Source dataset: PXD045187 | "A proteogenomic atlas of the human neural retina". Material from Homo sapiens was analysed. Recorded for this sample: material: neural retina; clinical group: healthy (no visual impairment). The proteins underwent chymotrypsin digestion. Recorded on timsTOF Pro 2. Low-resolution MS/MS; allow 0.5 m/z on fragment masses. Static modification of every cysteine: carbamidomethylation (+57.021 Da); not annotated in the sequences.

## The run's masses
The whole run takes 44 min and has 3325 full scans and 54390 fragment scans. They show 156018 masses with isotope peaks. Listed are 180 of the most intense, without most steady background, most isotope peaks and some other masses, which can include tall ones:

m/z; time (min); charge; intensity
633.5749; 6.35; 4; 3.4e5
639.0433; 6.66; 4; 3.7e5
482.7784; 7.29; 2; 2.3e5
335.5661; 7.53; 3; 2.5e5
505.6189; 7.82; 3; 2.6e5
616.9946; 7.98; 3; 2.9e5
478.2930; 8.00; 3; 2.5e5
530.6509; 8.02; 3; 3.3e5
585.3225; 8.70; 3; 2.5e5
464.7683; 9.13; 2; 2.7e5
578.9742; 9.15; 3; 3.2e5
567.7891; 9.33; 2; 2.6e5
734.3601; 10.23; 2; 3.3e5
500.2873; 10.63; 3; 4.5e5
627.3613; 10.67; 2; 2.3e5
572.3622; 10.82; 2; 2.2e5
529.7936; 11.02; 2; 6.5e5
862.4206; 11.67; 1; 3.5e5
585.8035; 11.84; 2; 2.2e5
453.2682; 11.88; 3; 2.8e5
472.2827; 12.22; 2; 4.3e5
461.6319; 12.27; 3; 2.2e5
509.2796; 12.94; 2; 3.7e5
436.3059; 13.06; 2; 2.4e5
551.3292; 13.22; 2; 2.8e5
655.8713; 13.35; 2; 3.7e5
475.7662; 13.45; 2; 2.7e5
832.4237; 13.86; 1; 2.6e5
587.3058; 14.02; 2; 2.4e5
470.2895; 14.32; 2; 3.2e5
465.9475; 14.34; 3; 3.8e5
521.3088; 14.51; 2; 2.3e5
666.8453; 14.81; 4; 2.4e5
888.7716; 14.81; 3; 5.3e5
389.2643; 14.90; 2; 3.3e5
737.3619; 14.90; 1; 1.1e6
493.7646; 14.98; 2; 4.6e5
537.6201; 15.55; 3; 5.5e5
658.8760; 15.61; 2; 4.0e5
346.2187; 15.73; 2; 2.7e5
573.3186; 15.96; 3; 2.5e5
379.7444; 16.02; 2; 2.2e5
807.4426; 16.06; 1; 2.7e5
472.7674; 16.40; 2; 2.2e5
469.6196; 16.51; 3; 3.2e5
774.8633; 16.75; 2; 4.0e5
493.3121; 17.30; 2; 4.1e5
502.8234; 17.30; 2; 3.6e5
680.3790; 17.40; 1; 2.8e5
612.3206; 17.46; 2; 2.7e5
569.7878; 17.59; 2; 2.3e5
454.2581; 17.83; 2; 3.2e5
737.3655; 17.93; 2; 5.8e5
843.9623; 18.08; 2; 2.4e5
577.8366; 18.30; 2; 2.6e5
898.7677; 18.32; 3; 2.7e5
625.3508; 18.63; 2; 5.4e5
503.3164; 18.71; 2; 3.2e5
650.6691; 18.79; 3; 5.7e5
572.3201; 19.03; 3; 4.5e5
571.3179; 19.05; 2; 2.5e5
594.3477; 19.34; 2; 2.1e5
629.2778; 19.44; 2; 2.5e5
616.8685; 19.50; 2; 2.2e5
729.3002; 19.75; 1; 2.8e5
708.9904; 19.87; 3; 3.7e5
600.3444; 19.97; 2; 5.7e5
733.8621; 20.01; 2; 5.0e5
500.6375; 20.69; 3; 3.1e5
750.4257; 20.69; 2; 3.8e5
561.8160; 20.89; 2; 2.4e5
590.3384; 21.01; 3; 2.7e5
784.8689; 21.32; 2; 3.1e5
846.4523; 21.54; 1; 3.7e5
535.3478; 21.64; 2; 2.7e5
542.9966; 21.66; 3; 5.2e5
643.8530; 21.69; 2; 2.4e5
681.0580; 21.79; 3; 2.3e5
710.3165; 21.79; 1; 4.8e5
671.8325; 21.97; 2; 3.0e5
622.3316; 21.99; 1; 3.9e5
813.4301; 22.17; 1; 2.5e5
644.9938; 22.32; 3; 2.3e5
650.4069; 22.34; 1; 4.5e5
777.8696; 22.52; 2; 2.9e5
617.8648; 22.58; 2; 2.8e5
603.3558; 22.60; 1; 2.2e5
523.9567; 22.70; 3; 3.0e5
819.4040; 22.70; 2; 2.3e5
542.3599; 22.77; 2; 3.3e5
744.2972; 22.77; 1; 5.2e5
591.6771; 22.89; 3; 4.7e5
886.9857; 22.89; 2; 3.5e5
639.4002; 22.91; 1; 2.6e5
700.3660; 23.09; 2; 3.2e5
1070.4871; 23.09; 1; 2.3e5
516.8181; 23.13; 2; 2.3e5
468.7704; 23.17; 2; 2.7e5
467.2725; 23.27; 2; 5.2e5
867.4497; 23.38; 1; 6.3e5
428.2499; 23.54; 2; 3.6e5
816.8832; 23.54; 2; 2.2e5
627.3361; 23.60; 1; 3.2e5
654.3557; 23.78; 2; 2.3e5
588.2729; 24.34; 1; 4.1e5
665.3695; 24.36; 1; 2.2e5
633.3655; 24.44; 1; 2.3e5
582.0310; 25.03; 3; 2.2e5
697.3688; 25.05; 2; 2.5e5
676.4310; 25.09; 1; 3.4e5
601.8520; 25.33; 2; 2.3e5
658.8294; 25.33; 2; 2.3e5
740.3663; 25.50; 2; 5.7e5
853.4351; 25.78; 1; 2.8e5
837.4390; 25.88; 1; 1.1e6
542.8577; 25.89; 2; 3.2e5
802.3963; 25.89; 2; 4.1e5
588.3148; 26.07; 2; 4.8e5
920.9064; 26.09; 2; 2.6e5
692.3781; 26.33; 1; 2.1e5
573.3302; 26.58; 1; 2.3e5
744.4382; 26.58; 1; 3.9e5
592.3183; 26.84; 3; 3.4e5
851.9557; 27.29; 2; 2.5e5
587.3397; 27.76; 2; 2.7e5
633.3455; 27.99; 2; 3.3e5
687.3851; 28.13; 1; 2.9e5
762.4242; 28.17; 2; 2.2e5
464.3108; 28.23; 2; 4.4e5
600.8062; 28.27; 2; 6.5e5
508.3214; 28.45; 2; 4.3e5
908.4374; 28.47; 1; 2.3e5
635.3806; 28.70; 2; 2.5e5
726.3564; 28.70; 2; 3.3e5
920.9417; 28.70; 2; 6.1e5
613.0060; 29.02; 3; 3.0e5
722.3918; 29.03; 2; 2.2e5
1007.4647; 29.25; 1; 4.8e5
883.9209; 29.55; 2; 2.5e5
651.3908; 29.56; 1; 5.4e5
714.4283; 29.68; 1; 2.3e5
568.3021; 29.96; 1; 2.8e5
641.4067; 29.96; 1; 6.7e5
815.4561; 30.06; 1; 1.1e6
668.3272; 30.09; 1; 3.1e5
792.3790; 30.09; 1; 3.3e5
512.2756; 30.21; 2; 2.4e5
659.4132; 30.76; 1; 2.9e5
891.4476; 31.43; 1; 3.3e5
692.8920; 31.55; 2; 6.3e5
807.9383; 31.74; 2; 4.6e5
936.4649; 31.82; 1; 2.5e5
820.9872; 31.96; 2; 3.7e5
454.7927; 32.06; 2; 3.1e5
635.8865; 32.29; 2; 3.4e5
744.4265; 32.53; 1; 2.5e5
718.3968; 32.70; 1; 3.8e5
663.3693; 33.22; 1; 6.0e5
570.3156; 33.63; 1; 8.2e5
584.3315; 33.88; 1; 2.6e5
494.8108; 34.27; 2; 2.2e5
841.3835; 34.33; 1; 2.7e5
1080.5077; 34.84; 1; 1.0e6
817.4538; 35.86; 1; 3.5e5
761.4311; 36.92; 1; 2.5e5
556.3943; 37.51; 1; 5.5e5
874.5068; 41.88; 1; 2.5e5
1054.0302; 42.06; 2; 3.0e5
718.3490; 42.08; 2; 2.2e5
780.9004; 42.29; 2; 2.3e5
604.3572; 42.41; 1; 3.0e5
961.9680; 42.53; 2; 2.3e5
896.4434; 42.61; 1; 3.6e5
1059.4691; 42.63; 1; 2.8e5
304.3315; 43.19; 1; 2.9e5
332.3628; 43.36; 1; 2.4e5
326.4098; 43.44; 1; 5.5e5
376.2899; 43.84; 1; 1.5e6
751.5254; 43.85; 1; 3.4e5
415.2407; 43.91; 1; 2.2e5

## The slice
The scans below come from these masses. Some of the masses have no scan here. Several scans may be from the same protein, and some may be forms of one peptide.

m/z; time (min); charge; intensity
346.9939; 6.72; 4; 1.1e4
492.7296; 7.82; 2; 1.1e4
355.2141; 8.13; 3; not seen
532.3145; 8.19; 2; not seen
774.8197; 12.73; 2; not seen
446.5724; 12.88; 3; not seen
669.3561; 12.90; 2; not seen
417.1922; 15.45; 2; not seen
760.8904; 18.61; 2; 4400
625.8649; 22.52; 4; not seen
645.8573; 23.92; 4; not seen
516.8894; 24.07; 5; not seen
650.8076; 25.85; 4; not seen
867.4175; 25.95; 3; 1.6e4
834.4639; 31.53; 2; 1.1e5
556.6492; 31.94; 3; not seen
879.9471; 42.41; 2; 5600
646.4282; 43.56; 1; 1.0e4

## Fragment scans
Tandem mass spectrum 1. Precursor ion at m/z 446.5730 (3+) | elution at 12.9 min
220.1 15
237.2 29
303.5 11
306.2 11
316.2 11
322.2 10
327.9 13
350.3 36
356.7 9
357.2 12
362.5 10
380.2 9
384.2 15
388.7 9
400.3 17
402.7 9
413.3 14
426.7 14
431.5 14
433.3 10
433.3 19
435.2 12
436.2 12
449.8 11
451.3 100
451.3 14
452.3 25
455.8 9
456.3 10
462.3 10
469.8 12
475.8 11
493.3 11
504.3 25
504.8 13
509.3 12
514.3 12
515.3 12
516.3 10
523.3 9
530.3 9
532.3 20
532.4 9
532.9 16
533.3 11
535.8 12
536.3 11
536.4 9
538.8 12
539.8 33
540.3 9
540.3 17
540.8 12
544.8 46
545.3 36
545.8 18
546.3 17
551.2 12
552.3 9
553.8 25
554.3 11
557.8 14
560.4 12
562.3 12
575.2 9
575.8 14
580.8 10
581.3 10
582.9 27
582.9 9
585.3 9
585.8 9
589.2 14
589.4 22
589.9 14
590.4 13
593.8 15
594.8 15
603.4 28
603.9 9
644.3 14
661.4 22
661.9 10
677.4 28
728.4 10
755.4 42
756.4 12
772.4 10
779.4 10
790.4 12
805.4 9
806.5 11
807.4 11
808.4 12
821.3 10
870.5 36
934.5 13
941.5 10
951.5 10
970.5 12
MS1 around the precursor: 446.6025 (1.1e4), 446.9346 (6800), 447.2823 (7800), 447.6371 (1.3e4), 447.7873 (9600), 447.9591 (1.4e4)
Putative peptide: VHLTPEEKTAVN
Reliability: confident, 99%
Ions assigned:
m/z 532.3: y5
m/z 661.4: y6
m/z 790.4: y7
m/z 237.2: b2
m/z 350.3: b3
m/z 451.3: b4
m/z 677.4: b6
m/z 806.5: b7
m/z 934.5: b8
m/z 553.8: b10^2
m/z 603.4: b11^2
m/z 514.3: y5-H2O
m/z 515.3: y5-NH3
m/z 870.5: y8-NH3
m/z 433.3: b4-H2O
m/z 530.3: b5-H2O
m/z 544.8: b10-H2O^2
m/z 322.2: a3 or y6-H2O^2

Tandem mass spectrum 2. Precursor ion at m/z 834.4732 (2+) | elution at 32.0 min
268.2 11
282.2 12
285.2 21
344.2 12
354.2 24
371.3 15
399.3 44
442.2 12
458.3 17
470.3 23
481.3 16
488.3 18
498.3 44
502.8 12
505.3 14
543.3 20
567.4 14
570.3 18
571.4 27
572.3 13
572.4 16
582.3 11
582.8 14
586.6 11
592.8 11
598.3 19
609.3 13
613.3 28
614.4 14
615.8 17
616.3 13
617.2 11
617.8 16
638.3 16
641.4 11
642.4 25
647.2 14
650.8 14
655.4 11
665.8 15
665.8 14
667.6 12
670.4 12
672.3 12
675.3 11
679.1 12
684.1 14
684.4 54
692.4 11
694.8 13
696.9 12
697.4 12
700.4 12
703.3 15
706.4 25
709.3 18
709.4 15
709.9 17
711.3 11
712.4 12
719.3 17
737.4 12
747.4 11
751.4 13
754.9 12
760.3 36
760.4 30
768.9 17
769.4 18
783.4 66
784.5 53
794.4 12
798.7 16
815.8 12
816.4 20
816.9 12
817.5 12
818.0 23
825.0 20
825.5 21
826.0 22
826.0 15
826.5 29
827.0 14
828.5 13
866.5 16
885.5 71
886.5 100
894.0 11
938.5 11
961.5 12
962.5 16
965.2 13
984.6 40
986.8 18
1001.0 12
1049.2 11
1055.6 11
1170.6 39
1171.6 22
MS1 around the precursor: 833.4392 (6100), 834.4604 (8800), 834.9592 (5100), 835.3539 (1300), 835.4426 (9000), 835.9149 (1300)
Putative peptide: GKVNVDAVGGEALGRLL
Reliability: confident, 99%
Ions assigned:
m/z 458.3: y4
m/z 571.4: y5
m/z 642.4: y6
m/z 828.5: y8
m/z 885.5: y9
m/z 984.6: y10
m/z 1055.6: y11
m/z 1170.6: y12
m/z 285.2: b3
m/z 399.3: b4
m/z 498.3: b5
m/z 613.3: b6
m/z 684.4: b7
m/z 783.4: b8
m/z 268.2: b3-NH3
m/z 481.3: b5-NH3
m/z 371.3: a4
m/z 470.3: a5
m/z 825.5: p-H2O^2
m/z 572.3: y5 iso1
m/z 614.4: b6 iso1
m/z 1171.6: y12 iso1

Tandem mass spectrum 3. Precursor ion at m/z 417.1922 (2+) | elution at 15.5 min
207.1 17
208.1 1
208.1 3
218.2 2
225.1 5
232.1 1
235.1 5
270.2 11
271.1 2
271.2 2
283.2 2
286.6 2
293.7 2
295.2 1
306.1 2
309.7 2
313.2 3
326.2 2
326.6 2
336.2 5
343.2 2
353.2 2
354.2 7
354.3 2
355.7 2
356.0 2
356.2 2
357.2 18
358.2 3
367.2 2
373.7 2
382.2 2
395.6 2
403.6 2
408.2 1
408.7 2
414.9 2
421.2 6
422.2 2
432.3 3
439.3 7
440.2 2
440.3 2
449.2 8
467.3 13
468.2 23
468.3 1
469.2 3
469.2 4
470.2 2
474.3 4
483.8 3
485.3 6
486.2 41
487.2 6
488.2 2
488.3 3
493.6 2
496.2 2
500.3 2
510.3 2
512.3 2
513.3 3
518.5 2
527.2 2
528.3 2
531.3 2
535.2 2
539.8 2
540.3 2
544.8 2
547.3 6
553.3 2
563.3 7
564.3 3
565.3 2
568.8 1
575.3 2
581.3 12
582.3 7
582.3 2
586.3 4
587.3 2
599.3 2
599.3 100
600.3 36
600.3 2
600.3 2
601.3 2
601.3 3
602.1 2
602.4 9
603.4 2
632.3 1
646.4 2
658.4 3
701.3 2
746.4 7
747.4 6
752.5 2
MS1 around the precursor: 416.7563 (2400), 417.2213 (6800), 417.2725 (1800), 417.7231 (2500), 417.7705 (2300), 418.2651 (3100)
Putative peptide: SFLESHN
Reliability: confident, 98%
Ions assigned:
m/z 270.2: y2
m/z 357.2: y3
m/z 486.2: y4
m/z 599.3: y5
m/z 746.4: y6
m/z 235.1: b2
m/z 468.2: y4-H2O
m/z 581.3: y5-H2O
m/z 207.1: a2
m/z 358.2: y3 iso1
m/z 487.2: y4 iso1
m/z 600.3: y5 iso1

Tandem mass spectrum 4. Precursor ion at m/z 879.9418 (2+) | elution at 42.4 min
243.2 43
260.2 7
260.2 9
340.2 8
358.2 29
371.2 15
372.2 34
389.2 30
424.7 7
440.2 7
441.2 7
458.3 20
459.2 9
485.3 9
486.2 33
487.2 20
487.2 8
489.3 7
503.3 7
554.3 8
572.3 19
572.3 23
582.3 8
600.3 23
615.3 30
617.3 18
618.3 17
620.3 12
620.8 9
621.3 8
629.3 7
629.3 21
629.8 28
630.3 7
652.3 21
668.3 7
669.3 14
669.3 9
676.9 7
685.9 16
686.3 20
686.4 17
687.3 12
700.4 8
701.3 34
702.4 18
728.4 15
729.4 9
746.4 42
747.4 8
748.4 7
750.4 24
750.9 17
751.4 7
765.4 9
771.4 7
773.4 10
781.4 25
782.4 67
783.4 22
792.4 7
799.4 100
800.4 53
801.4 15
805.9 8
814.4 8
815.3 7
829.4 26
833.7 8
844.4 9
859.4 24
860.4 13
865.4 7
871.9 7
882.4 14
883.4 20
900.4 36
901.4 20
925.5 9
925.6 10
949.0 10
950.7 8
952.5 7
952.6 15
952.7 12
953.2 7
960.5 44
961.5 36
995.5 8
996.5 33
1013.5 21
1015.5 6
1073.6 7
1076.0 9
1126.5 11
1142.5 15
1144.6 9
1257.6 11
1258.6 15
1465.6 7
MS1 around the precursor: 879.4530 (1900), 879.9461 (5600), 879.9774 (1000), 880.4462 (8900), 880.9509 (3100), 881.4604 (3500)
Putative peptide: QDLTNNITLEDLEQL
Reliability: confident, 99%
Ions assigned:
m/z 260.2: y2
m/z 389.2: y3
m/z 617.3: y5
m/z 746.4: y6
m/z 859.4: y7
m/z 960.5: y8
m/z 1073.6: y9
m/z 458.3: b4
m/z 572.3: b5
m/z 686.3: b6
m/z 799.4: b7
m/z 900.4: b8
m/z 1013.5: b9
m/z 1142.5: b10
m/z 1257.6: b11
m/z 371.2: y3-H2O
m/z 372.2: y3-NH3
m/z 485.3: y4-NH3
m/z 600.3: y5-NH3
m/z 728.4: y6-H2O
m/z 340.2: b3-NH3
m/z 440.2: b4-H2O
m/z 554.3: b5-H2O
m/z 668.3: b6-H2O
m/z 669.3: b6-NH3
m/z 781.4: b7-H2O
m/z 782.4: b7-NH3
m/z 882.4: b8-H2O
m/z 883.4: b8-NH3
m/z 995.5: b9-H2O
m/z 996.5: b9-NH3
m/z 771.4: a7
m/z 243.2: y2-NH3 or y4-NH3^2
m/z 747.4: y6 iso1
m/z 783.4: b7-NH3 iso1
m/z 800.4: b7 iso1
m/z 860.4: y7 iso1
m/z 901.4: b8 iso1

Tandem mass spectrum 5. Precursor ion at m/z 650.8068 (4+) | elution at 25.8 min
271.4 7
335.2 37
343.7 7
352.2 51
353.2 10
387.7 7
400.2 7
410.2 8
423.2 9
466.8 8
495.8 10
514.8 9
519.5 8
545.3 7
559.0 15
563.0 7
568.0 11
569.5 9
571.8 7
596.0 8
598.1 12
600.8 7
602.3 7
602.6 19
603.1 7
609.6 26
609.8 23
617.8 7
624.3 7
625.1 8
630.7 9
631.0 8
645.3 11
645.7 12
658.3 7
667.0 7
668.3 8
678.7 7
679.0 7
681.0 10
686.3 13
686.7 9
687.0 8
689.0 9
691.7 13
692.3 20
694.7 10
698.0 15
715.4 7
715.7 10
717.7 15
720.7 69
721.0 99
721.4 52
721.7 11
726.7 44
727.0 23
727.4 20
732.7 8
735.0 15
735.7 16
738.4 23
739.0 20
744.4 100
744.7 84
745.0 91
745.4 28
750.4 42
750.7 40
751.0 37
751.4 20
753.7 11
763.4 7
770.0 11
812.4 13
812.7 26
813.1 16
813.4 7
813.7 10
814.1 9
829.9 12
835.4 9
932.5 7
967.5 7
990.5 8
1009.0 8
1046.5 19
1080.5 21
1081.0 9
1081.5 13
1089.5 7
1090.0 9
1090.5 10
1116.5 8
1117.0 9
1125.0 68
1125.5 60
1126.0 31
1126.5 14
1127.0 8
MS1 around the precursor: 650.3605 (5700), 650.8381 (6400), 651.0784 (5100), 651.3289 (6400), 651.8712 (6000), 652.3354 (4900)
Putative peptide: KSACKEDIPSEKSEEITTGSAWF
Reliability: confident, 99%
Ions assigned:
m/z 352.2: y2
m/z 423.2: y3
m/z 668.3: y6
m/z 932.5: b8
m/z 466.8: b8^2
m/z 1116.5: b10
m/z 559.0: b10^2
m/z 1089.5: b20^2
m/z 726.7: b20^3
m/z 1125.0: b21^2
m/z 750.4: b21^3
m/z 686.3: b6-H2O
m/z 353.2: y2 iso1

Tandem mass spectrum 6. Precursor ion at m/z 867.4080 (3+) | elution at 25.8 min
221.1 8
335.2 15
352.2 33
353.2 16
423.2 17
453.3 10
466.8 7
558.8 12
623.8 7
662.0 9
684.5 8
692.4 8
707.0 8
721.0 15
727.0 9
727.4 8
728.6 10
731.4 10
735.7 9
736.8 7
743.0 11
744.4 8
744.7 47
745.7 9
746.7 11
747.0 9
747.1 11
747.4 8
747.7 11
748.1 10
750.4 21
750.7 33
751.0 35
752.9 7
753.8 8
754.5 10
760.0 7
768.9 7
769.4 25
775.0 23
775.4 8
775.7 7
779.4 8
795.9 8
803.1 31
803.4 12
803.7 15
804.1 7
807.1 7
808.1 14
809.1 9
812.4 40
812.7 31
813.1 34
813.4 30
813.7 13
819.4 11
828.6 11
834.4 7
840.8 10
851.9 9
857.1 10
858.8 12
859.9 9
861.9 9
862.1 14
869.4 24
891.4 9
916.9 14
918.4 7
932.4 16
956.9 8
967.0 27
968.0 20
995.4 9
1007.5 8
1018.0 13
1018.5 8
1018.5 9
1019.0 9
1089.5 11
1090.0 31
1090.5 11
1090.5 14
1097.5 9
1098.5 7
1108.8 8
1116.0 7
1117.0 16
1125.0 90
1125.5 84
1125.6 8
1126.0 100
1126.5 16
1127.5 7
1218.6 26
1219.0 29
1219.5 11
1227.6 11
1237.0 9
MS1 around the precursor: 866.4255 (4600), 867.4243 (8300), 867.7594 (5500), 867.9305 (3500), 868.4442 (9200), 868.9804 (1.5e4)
The same neutral mass as scan 5, at another charge and at about the same time. Recurring here: scan 5's b8, b8^2, b10^2, b20^2, b21^2, b21^3, y2 and y3.
Putative peptide: KSACKEDIPSEKSEEITTGSAWF
Reliability: confident, 99%
Ions assigned:
m/z 352.2: y2
m/z 423.2: y3
m/z 769.4: y7
m/z 1227.6: y11
m/z 743.0: y13^2
m/z 891.4: y16^2
m/z 1237.0: y22^2
m/z 819.4: b7
m/z 932.4: b8
m/z 466.8: b8^2
m/z 558.8: b10^2
m/z 967.0: b17^2
m/z 1018.0: b18^2
m/z 1090.0: b20^2
m/z 1125.0: b21^2
m/z 750.7: b21^3
m/z 1218.6: b22^2
m/z 812.4: b22^3
m/z 1116.0: b21-H2O^2

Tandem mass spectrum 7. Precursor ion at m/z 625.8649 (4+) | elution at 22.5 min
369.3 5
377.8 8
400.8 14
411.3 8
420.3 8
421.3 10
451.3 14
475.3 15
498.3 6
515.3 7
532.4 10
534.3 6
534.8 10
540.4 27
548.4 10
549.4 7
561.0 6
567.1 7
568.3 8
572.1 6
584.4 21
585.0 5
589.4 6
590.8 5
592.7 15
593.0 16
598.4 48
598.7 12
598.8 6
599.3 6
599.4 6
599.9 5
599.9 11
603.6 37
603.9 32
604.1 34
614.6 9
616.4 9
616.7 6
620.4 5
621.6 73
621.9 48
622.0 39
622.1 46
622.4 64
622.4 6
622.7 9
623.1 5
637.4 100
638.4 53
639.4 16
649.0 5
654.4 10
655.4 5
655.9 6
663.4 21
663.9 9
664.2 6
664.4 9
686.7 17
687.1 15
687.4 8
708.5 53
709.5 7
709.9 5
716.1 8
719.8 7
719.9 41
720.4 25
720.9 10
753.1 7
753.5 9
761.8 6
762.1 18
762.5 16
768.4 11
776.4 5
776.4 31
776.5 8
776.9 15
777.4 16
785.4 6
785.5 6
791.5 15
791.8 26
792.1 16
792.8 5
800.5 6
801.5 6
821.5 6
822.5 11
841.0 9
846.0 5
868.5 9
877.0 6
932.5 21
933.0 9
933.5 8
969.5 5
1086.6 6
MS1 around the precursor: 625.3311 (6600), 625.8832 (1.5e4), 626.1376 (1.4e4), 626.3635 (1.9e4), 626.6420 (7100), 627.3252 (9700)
Putative peptide: KDIIRQPSEEEIIKLAPPPKKA
Reliability: confident, 99%
Ions assigned:
m/z 540.4: y5
m/z 637.4: y6
m/z 708.5: y7
m/z 821.5: y8
m/z 475.3: y9^2
m/z 377.8: b6^2
m/z 663.4: b11^2
m/z 719.9: b12^2
m/z 776.4: b13^2
m/z 622.4: b16^3
m/z 654.4: b11-H2O^2 or b17^3
m/z 932.5: b16^2 or y9-NH3
m/z 621.6: p-H2O^4
m/z 638.4: y6 iso1
m/z 709.5: y7 iso1

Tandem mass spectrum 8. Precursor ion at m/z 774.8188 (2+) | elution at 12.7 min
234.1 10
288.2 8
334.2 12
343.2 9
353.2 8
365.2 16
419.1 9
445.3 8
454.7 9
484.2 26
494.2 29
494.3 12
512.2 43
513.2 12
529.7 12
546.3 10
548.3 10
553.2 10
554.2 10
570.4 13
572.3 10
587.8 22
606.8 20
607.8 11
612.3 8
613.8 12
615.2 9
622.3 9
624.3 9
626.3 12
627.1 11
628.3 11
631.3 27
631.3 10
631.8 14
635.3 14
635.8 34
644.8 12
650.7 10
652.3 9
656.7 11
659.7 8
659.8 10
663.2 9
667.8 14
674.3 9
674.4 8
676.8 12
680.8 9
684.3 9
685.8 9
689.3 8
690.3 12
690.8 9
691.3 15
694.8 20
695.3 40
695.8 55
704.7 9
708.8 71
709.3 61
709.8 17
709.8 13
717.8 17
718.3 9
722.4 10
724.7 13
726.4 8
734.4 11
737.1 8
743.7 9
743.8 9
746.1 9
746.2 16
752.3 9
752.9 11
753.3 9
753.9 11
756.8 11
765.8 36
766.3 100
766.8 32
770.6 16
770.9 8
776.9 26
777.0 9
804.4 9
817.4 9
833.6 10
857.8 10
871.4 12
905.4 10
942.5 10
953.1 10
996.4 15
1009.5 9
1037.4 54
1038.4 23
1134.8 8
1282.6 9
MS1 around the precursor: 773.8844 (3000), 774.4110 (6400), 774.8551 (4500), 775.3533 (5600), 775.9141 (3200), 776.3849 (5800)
Putative peptide: TADSHPSYHTDGFN
Reliability: confident, 99%
Ions assigned:
m/z 553.2: y5
m/z 690.3: y6
m/z 1037.4: y9
m/z 288.2: b3
m/z 512.2: b5
m/z 996.4: b9
m/z 708.8: b13^2
m/z 494.2: b5-H2O
m/z 484.2: a5
m/z 765.8: p-H2O^2
m/z 513.2: b5 iso1
m/z 1038.4: y9 iso1

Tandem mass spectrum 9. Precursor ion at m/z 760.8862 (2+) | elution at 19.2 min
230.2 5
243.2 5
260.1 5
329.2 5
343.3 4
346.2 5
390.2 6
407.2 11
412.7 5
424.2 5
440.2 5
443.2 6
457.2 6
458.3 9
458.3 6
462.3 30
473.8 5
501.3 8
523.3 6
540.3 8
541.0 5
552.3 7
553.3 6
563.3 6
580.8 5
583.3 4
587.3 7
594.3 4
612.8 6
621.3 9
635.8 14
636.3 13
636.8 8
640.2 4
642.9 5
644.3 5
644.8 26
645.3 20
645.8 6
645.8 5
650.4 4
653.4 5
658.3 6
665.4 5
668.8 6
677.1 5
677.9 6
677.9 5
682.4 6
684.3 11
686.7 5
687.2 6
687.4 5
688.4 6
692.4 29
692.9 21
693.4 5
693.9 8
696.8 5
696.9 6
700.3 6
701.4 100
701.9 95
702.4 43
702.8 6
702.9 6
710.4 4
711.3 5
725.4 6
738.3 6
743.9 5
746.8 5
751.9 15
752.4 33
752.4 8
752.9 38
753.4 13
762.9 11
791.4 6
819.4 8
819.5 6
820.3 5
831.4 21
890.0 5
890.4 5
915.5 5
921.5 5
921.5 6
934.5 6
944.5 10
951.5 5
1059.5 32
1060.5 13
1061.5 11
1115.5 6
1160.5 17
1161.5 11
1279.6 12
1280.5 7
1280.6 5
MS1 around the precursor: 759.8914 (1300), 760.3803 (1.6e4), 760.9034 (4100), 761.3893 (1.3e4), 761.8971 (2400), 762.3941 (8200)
Putative peptide: KISEEDELDTKLT
Reliability: confident, 99%
Ions assigned:
m/z 462.3: y4
m/z 819.4: y7
m/z 934.5: y8
m/z 1279.6: y11
m/z 329.2: b3
m/z 458.3: b4
m/z 587.3: b5
m/z 831.4: b7
m/z 944.5: b8
m/z 1059.5: b9
m/z 1160.5: b10
m/z 644.8: b11^2
m/z 701.4: b12^2
m/z 343.3: y3-H2O
m/z 440.2: b4-H2O
m/z 684.3: b6-H2O
m/z 751.9: p-H2O^2
m/z 1060.5: b9 iso1
m/z 1161.5: b10 iso1
m/z 1280.5: y11 iso1

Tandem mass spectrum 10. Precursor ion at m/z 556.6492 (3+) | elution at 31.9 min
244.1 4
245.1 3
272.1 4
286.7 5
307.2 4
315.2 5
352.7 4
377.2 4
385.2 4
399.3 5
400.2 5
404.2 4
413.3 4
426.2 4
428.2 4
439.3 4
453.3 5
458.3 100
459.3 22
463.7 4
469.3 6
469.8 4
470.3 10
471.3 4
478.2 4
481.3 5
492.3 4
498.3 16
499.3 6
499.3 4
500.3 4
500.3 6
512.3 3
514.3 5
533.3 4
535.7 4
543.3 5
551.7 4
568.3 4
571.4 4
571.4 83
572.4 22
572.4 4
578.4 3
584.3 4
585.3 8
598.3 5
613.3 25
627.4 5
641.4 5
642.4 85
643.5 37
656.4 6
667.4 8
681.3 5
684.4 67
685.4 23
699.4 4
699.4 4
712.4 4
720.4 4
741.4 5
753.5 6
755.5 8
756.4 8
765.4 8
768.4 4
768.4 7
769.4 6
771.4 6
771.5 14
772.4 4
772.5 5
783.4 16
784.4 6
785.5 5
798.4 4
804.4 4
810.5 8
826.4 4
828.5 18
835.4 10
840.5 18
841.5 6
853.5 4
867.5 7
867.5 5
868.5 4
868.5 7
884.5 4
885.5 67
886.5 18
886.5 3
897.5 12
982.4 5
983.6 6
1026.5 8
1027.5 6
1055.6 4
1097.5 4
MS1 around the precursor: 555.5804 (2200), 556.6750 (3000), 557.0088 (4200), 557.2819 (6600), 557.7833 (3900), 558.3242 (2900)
Same neutral mass as scan 2, at another charge and at about the same time. Recurring here: that scan's b7, b8, y4, y5, y6, y8, y9 and y11.
Putative peptide: GKVNVDAVGGEALGRLL
Reliability: confident, 99%
Ions assigned:
m/z 458.3: y4
m/z 571.4: y5
m/z 642.4: y6
m/z 771.5: y7
m/z 828.5: y8
m/z 885.5: y9
m/z 1055.6: y11
m/z 399.3: b4
m/z 498.3: b5
m/z 613.3: b6
m/z 684.4: b7
m/z 783.4: b8
m/z 840.5: b9
m/z 897.5: b10
m/z 1026.5: b11
m/z 1097.5: b12
m/z 753.5: y7-H2O
m/z 481.3: b5-NH3
m/z 667.4: b7-NH3
m/z 470.3: a5
m/z 755.5: a8
m/z 459.3: y4 iso1
m/z 499.3: b5 iso1
m/z 572.4: y5 iso1
m/z 643.5: y6 iso1
m/z 685.4: b7 iso1
m/z 772.4: y7 iso1
m/z 784.4: b8 iso1
m/z 841.5: b9 iso1
m/z 886.5: y9 iso1
m/z 1027.5: b11 iso1

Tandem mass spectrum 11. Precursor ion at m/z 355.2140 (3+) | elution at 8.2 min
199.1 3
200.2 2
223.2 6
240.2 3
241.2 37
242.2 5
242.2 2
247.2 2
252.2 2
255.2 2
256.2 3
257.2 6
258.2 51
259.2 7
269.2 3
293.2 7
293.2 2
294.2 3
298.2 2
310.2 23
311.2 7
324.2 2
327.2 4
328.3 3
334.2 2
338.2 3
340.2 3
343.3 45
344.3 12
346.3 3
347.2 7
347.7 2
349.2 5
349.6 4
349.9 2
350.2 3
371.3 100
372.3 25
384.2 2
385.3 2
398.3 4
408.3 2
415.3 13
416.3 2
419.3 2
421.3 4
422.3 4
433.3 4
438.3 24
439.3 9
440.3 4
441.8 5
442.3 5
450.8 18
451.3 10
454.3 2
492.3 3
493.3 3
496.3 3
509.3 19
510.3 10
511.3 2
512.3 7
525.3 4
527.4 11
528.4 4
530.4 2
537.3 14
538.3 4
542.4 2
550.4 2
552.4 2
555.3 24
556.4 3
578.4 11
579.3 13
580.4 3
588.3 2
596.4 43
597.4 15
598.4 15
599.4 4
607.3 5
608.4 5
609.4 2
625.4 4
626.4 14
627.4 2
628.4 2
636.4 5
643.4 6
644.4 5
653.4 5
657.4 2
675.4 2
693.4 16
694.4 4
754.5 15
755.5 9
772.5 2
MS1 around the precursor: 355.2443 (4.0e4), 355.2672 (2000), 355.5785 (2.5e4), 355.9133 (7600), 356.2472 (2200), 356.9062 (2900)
Putative peptide: TRIPSAKKY
Reliability: confident, 99%
Ions assigned:
m/z 310.2: y2
m/z 438.3: y3
m/z 509.3: y4
m/z 596.4: y5
m/z 693.4: y6
m/z 258.2: b2
m/z 371.3: b3
m/z 555.3: b5
m/z 626.4: b6
m/z 754.5: b7
m/z 578.4: y5-H2O
m/z 579.3: y5-NH3
m/z 240.2: b2-H2O
m/z 241.2: b2-NH3
m/z 451.3: b4-NH3
m/z 537.3: b5-H2O
m/z 343.3: a3
m/z 372.3: b3 iso1
m/z 439.3: y3 iso1
m/z 556.4: b5 iso1
m/z 580.4: y5-NH3 iso1
m/z 597.4: y5 iso1
m/z 627.4: b6 iso1
m/z 694.4: y6 iso1
m/z 755.5: b7 iso1

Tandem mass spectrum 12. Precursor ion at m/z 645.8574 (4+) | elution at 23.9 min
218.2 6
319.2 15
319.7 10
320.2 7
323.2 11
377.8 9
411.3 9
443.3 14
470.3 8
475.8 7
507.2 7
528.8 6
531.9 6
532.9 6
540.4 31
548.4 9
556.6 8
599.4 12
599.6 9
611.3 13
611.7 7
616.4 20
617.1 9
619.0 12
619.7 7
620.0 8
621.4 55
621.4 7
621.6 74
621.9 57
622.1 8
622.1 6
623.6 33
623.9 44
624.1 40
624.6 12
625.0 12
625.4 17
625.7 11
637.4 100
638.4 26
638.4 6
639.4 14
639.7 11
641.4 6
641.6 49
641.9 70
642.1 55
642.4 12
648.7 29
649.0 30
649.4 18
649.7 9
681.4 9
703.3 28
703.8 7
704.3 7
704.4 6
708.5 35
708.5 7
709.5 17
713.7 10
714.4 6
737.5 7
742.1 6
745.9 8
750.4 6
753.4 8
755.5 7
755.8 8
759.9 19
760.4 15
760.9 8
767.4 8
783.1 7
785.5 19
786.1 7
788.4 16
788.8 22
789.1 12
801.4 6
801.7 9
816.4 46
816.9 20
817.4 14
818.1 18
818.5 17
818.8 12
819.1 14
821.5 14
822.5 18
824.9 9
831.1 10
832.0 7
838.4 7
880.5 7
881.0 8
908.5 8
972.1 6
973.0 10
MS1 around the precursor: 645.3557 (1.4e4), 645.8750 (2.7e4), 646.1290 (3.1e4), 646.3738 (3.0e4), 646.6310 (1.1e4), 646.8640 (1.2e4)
Against scan 7, the neutral mass is about 79.97 Da heavier. Shared peaks include scan 7's b6^2, y5, y6, y7 and y8. Shifted by that mass, divided by the ion's charge: that scan's b11^2 to 703.3, b12^2 to 759.9, b13^2 to 816.4.
Putative peptide: KDIIRQPS(ph)EEEIIKLAPPPKKA
Reliability: probable, 85%
Ions assigned:
m/z 218.2: y2
m/z 443.3: y4
m/z 540.4: y5
m/z 637.4: y6
m/z 708.5: y7
m/z 821.5: y8
m/z 470.3: b4
m/z 377.8: b6^2
m/z 703.3: b11^2
m/z 759.9: b12^2
m/z 816.4: b13^2
m/z 880.5: b14^2
m/z 737.5: b6-NH3
m/z 767.4: b13-H3PO4^2
m/z 972.1: b17-H3PO4^2
m/z 621.6: p-H3PO4^4
m/z 641.6: p-H2O^4
m/z 638.4: y6 iso1

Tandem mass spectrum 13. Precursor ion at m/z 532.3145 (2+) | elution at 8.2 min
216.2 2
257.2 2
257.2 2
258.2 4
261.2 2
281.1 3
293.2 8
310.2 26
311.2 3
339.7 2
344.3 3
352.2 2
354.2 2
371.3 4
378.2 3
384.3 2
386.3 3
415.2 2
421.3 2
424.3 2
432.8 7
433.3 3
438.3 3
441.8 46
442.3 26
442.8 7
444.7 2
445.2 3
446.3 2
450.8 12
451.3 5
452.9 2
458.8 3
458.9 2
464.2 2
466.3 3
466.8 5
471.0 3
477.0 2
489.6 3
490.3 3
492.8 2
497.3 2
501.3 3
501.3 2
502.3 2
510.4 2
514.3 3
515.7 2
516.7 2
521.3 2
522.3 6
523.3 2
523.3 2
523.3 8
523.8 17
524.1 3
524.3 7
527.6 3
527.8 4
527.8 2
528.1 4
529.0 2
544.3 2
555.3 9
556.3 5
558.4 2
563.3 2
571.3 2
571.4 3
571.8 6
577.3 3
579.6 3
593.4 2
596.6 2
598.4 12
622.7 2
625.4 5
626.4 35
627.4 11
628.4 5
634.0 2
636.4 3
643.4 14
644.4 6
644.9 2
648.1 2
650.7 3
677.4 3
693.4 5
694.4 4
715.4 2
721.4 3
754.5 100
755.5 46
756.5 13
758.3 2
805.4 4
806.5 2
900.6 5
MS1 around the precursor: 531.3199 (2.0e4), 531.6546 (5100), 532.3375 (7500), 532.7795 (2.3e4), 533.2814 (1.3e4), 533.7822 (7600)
The same neutral mass as scan 11, at another charge and at about the same time. Recurring here: scan 11's b2, b3, b5, b6, b7, y2, y3 and y6.
Putative peptide: TRIPSAKKY
Reliability: confident, 99%
Ions assigned:
m/z 310.2: y2
m/z 438.3: y3
m/z 693.4: y6
m/z 258.2: b2
m/z 371.3: b3
m/z 555.3: b5
m/z 626.4: b6
m/z 754.5: b7
m/z 441.8: b8^2
m/z 293.2: y2-NH3
m/z 421.3: y3-NH3
m/z 354.2: b3-NH3
m/z 451.3: b4-NH3
m/z 598.4: a6
m/z 627.4: b6 iso1
m/z 755.5: b7 iso1

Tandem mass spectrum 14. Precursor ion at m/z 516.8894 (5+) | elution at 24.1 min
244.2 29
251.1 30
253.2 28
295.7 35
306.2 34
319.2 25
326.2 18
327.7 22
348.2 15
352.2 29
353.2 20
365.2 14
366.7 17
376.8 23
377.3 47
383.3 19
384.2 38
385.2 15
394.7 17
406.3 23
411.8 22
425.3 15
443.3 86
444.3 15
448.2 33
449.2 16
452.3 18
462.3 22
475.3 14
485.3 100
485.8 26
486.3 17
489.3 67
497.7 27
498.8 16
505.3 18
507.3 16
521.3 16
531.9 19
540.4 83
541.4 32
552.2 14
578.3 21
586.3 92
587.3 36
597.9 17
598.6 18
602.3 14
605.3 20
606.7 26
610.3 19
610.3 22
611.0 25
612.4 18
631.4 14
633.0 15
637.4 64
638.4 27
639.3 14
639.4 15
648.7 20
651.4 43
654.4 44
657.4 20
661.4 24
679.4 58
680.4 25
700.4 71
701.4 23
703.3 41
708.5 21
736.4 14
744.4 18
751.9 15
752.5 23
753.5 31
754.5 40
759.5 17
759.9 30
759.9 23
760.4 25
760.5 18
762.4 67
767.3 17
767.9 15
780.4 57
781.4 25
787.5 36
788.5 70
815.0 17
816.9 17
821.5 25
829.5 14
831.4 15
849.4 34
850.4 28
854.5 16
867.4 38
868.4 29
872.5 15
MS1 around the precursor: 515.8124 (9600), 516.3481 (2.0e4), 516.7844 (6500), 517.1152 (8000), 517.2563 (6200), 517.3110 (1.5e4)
The same neutral mass as scan 12, in a different charge state and at about the same time. Shared peaks include scan 12's b11^2, b12^2, y4, y5, y6, y7 and y8.
Putative peptide: KDIIRQPS(ph)EEEIIKLAPPPKKA
Reliability: probable, 90%
Ions assigned:
m/z 443.3: y4
m/z 540.4: y5
m/z 637.4: y6
m/z 708.5: y7
m/z 821.5: y8
m/z 244.2: b2
m/z 754.5: b6
m/z 703.3: b11^2
m/z 759.9: b12^2
m/z 654.4: b11-H3PO4^2
m/z 444.3: y4 iso1
m/z 541.4: y5 iso1
m/z 638.4: y6 iso1

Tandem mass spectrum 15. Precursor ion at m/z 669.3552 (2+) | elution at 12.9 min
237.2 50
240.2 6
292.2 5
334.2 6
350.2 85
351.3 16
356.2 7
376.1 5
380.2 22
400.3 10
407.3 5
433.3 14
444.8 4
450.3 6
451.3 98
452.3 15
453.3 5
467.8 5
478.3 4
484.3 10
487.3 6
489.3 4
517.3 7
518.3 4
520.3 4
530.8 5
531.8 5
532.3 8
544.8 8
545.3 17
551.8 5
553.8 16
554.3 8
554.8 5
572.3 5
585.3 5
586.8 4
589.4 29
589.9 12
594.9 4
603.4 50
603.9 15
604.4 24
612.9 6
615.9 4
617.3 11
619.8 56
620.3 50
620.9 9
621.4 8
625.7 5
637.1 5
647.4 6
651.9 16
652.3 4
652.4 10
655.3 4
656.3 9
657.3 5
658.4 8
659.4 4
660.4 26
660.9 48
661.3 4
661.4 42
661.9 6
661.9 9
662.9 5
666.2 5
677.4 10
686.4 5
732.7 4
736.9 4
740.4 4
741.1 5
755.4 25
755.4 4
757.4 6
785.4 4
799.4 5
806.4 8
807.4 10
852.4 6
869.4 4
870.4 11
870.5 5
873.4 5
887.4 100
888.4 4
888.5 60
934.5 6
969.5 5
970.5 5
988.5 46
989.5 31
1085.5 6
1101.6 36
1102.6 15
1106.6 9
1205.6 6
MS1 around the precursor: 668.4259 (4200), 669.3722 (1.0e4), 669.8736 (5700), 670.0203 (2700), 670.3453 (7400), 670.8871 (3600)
The same neutral mass as scan 1, in a different charge state and at about the same time. Recurring here: that scan's b4, b6, b7, b8, b10^2, b11^2, y5 and y6.
Putative peptide: VHLTPEEKTAVN
Reliability: confident, 99%
Ions assigned:
m/z 532.3: y5
m/z 661.4: y6
m/z 887.4: y8
m/z 988.5: y9
m/z 1101.6: y10
m/z 619.8: y11^2
m/z 237.2: b2
m/z 350.2: b3
m/z 451.3: b4
m/z 677.4: b6
m/z 806.4: b7
m/z 934.5: b8
m/z 1106.6: b10
m/z 553.8: b10^2
m/z 1205.6: b11
m/z 603.4: b11^2
m/z 869.4: y8-H2O
m/z 870.4: y8-NH3
m/z 970.5: y9-H2O
m/z 433.3: b4-H2O
m/z 520.3: a5
m/z 660.4: p-H2O^2
m/z 351.3: b3 iso1
m/z 452.3: b4 iso1
m/z 888.4: y8 iso1
m/z 989.5: y9 iso1
m/z 1102.6: y10 iso1

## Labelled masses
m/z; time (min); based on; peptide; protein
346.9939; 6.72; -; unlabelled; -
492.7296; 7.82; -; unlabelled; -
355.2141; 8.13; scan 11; TRIPSAKKY; PEA15
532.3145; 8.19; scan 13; TRIPSAKKY; PEA15
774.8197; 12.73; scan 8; TADSHPSYHTDGFN; DNAJC5
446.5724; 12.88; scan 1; VHLTPEEKTAVN; HBD (or a close relative)
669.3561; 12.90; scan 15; VHLTPEEKTAVN; HBD (or a close relative)
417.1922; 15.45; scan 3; SFLESHN; PEA15
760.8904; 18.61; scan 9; KISEEDELDTKLT; PEA15
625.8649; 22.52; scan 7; KDIIRQPSEEEIIKLAPPPKKA; PEA15
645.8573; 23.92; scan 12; KDIIRQPS(ph)EEEIIKLAPPPKKA; PEA15
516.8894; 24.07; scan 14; KDIIRQPS(ph)EEEIIKLAPPPKKA; PEA15
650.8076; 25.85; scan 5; KSACKEDIPSEKSEEITTGSAWF; PEA15
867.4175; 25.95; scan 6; KSACKEDIPSEKSEEITTGSAWF; PEA15
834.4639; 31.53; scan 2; GKVNVDAVGGEALGRLL; HBD (or a close relative)
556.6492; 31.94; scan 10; GKVNVDAVGGEALGRLL; HBD (or a close relative)
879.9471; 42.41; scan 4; QDLTNNITLEDLEQL; PEA15
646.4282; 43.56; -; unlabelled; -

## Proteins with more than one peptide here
- Scans 1, 2, 10 and 15: 2 peptides of Hemoglobin subunit delta (HBD, P02042). These scans cover residues 2-13 and 17-33 of its 147 residues.
- Scans 3, 4, 5, 6, 7, 9, 11, 12, 13 and 14: 6 peptides of Astrocytic phosphoprotein PEA-15 (PEA15, Q15121). These scans cover residues 9-53 and 88-130 of its 130 residues.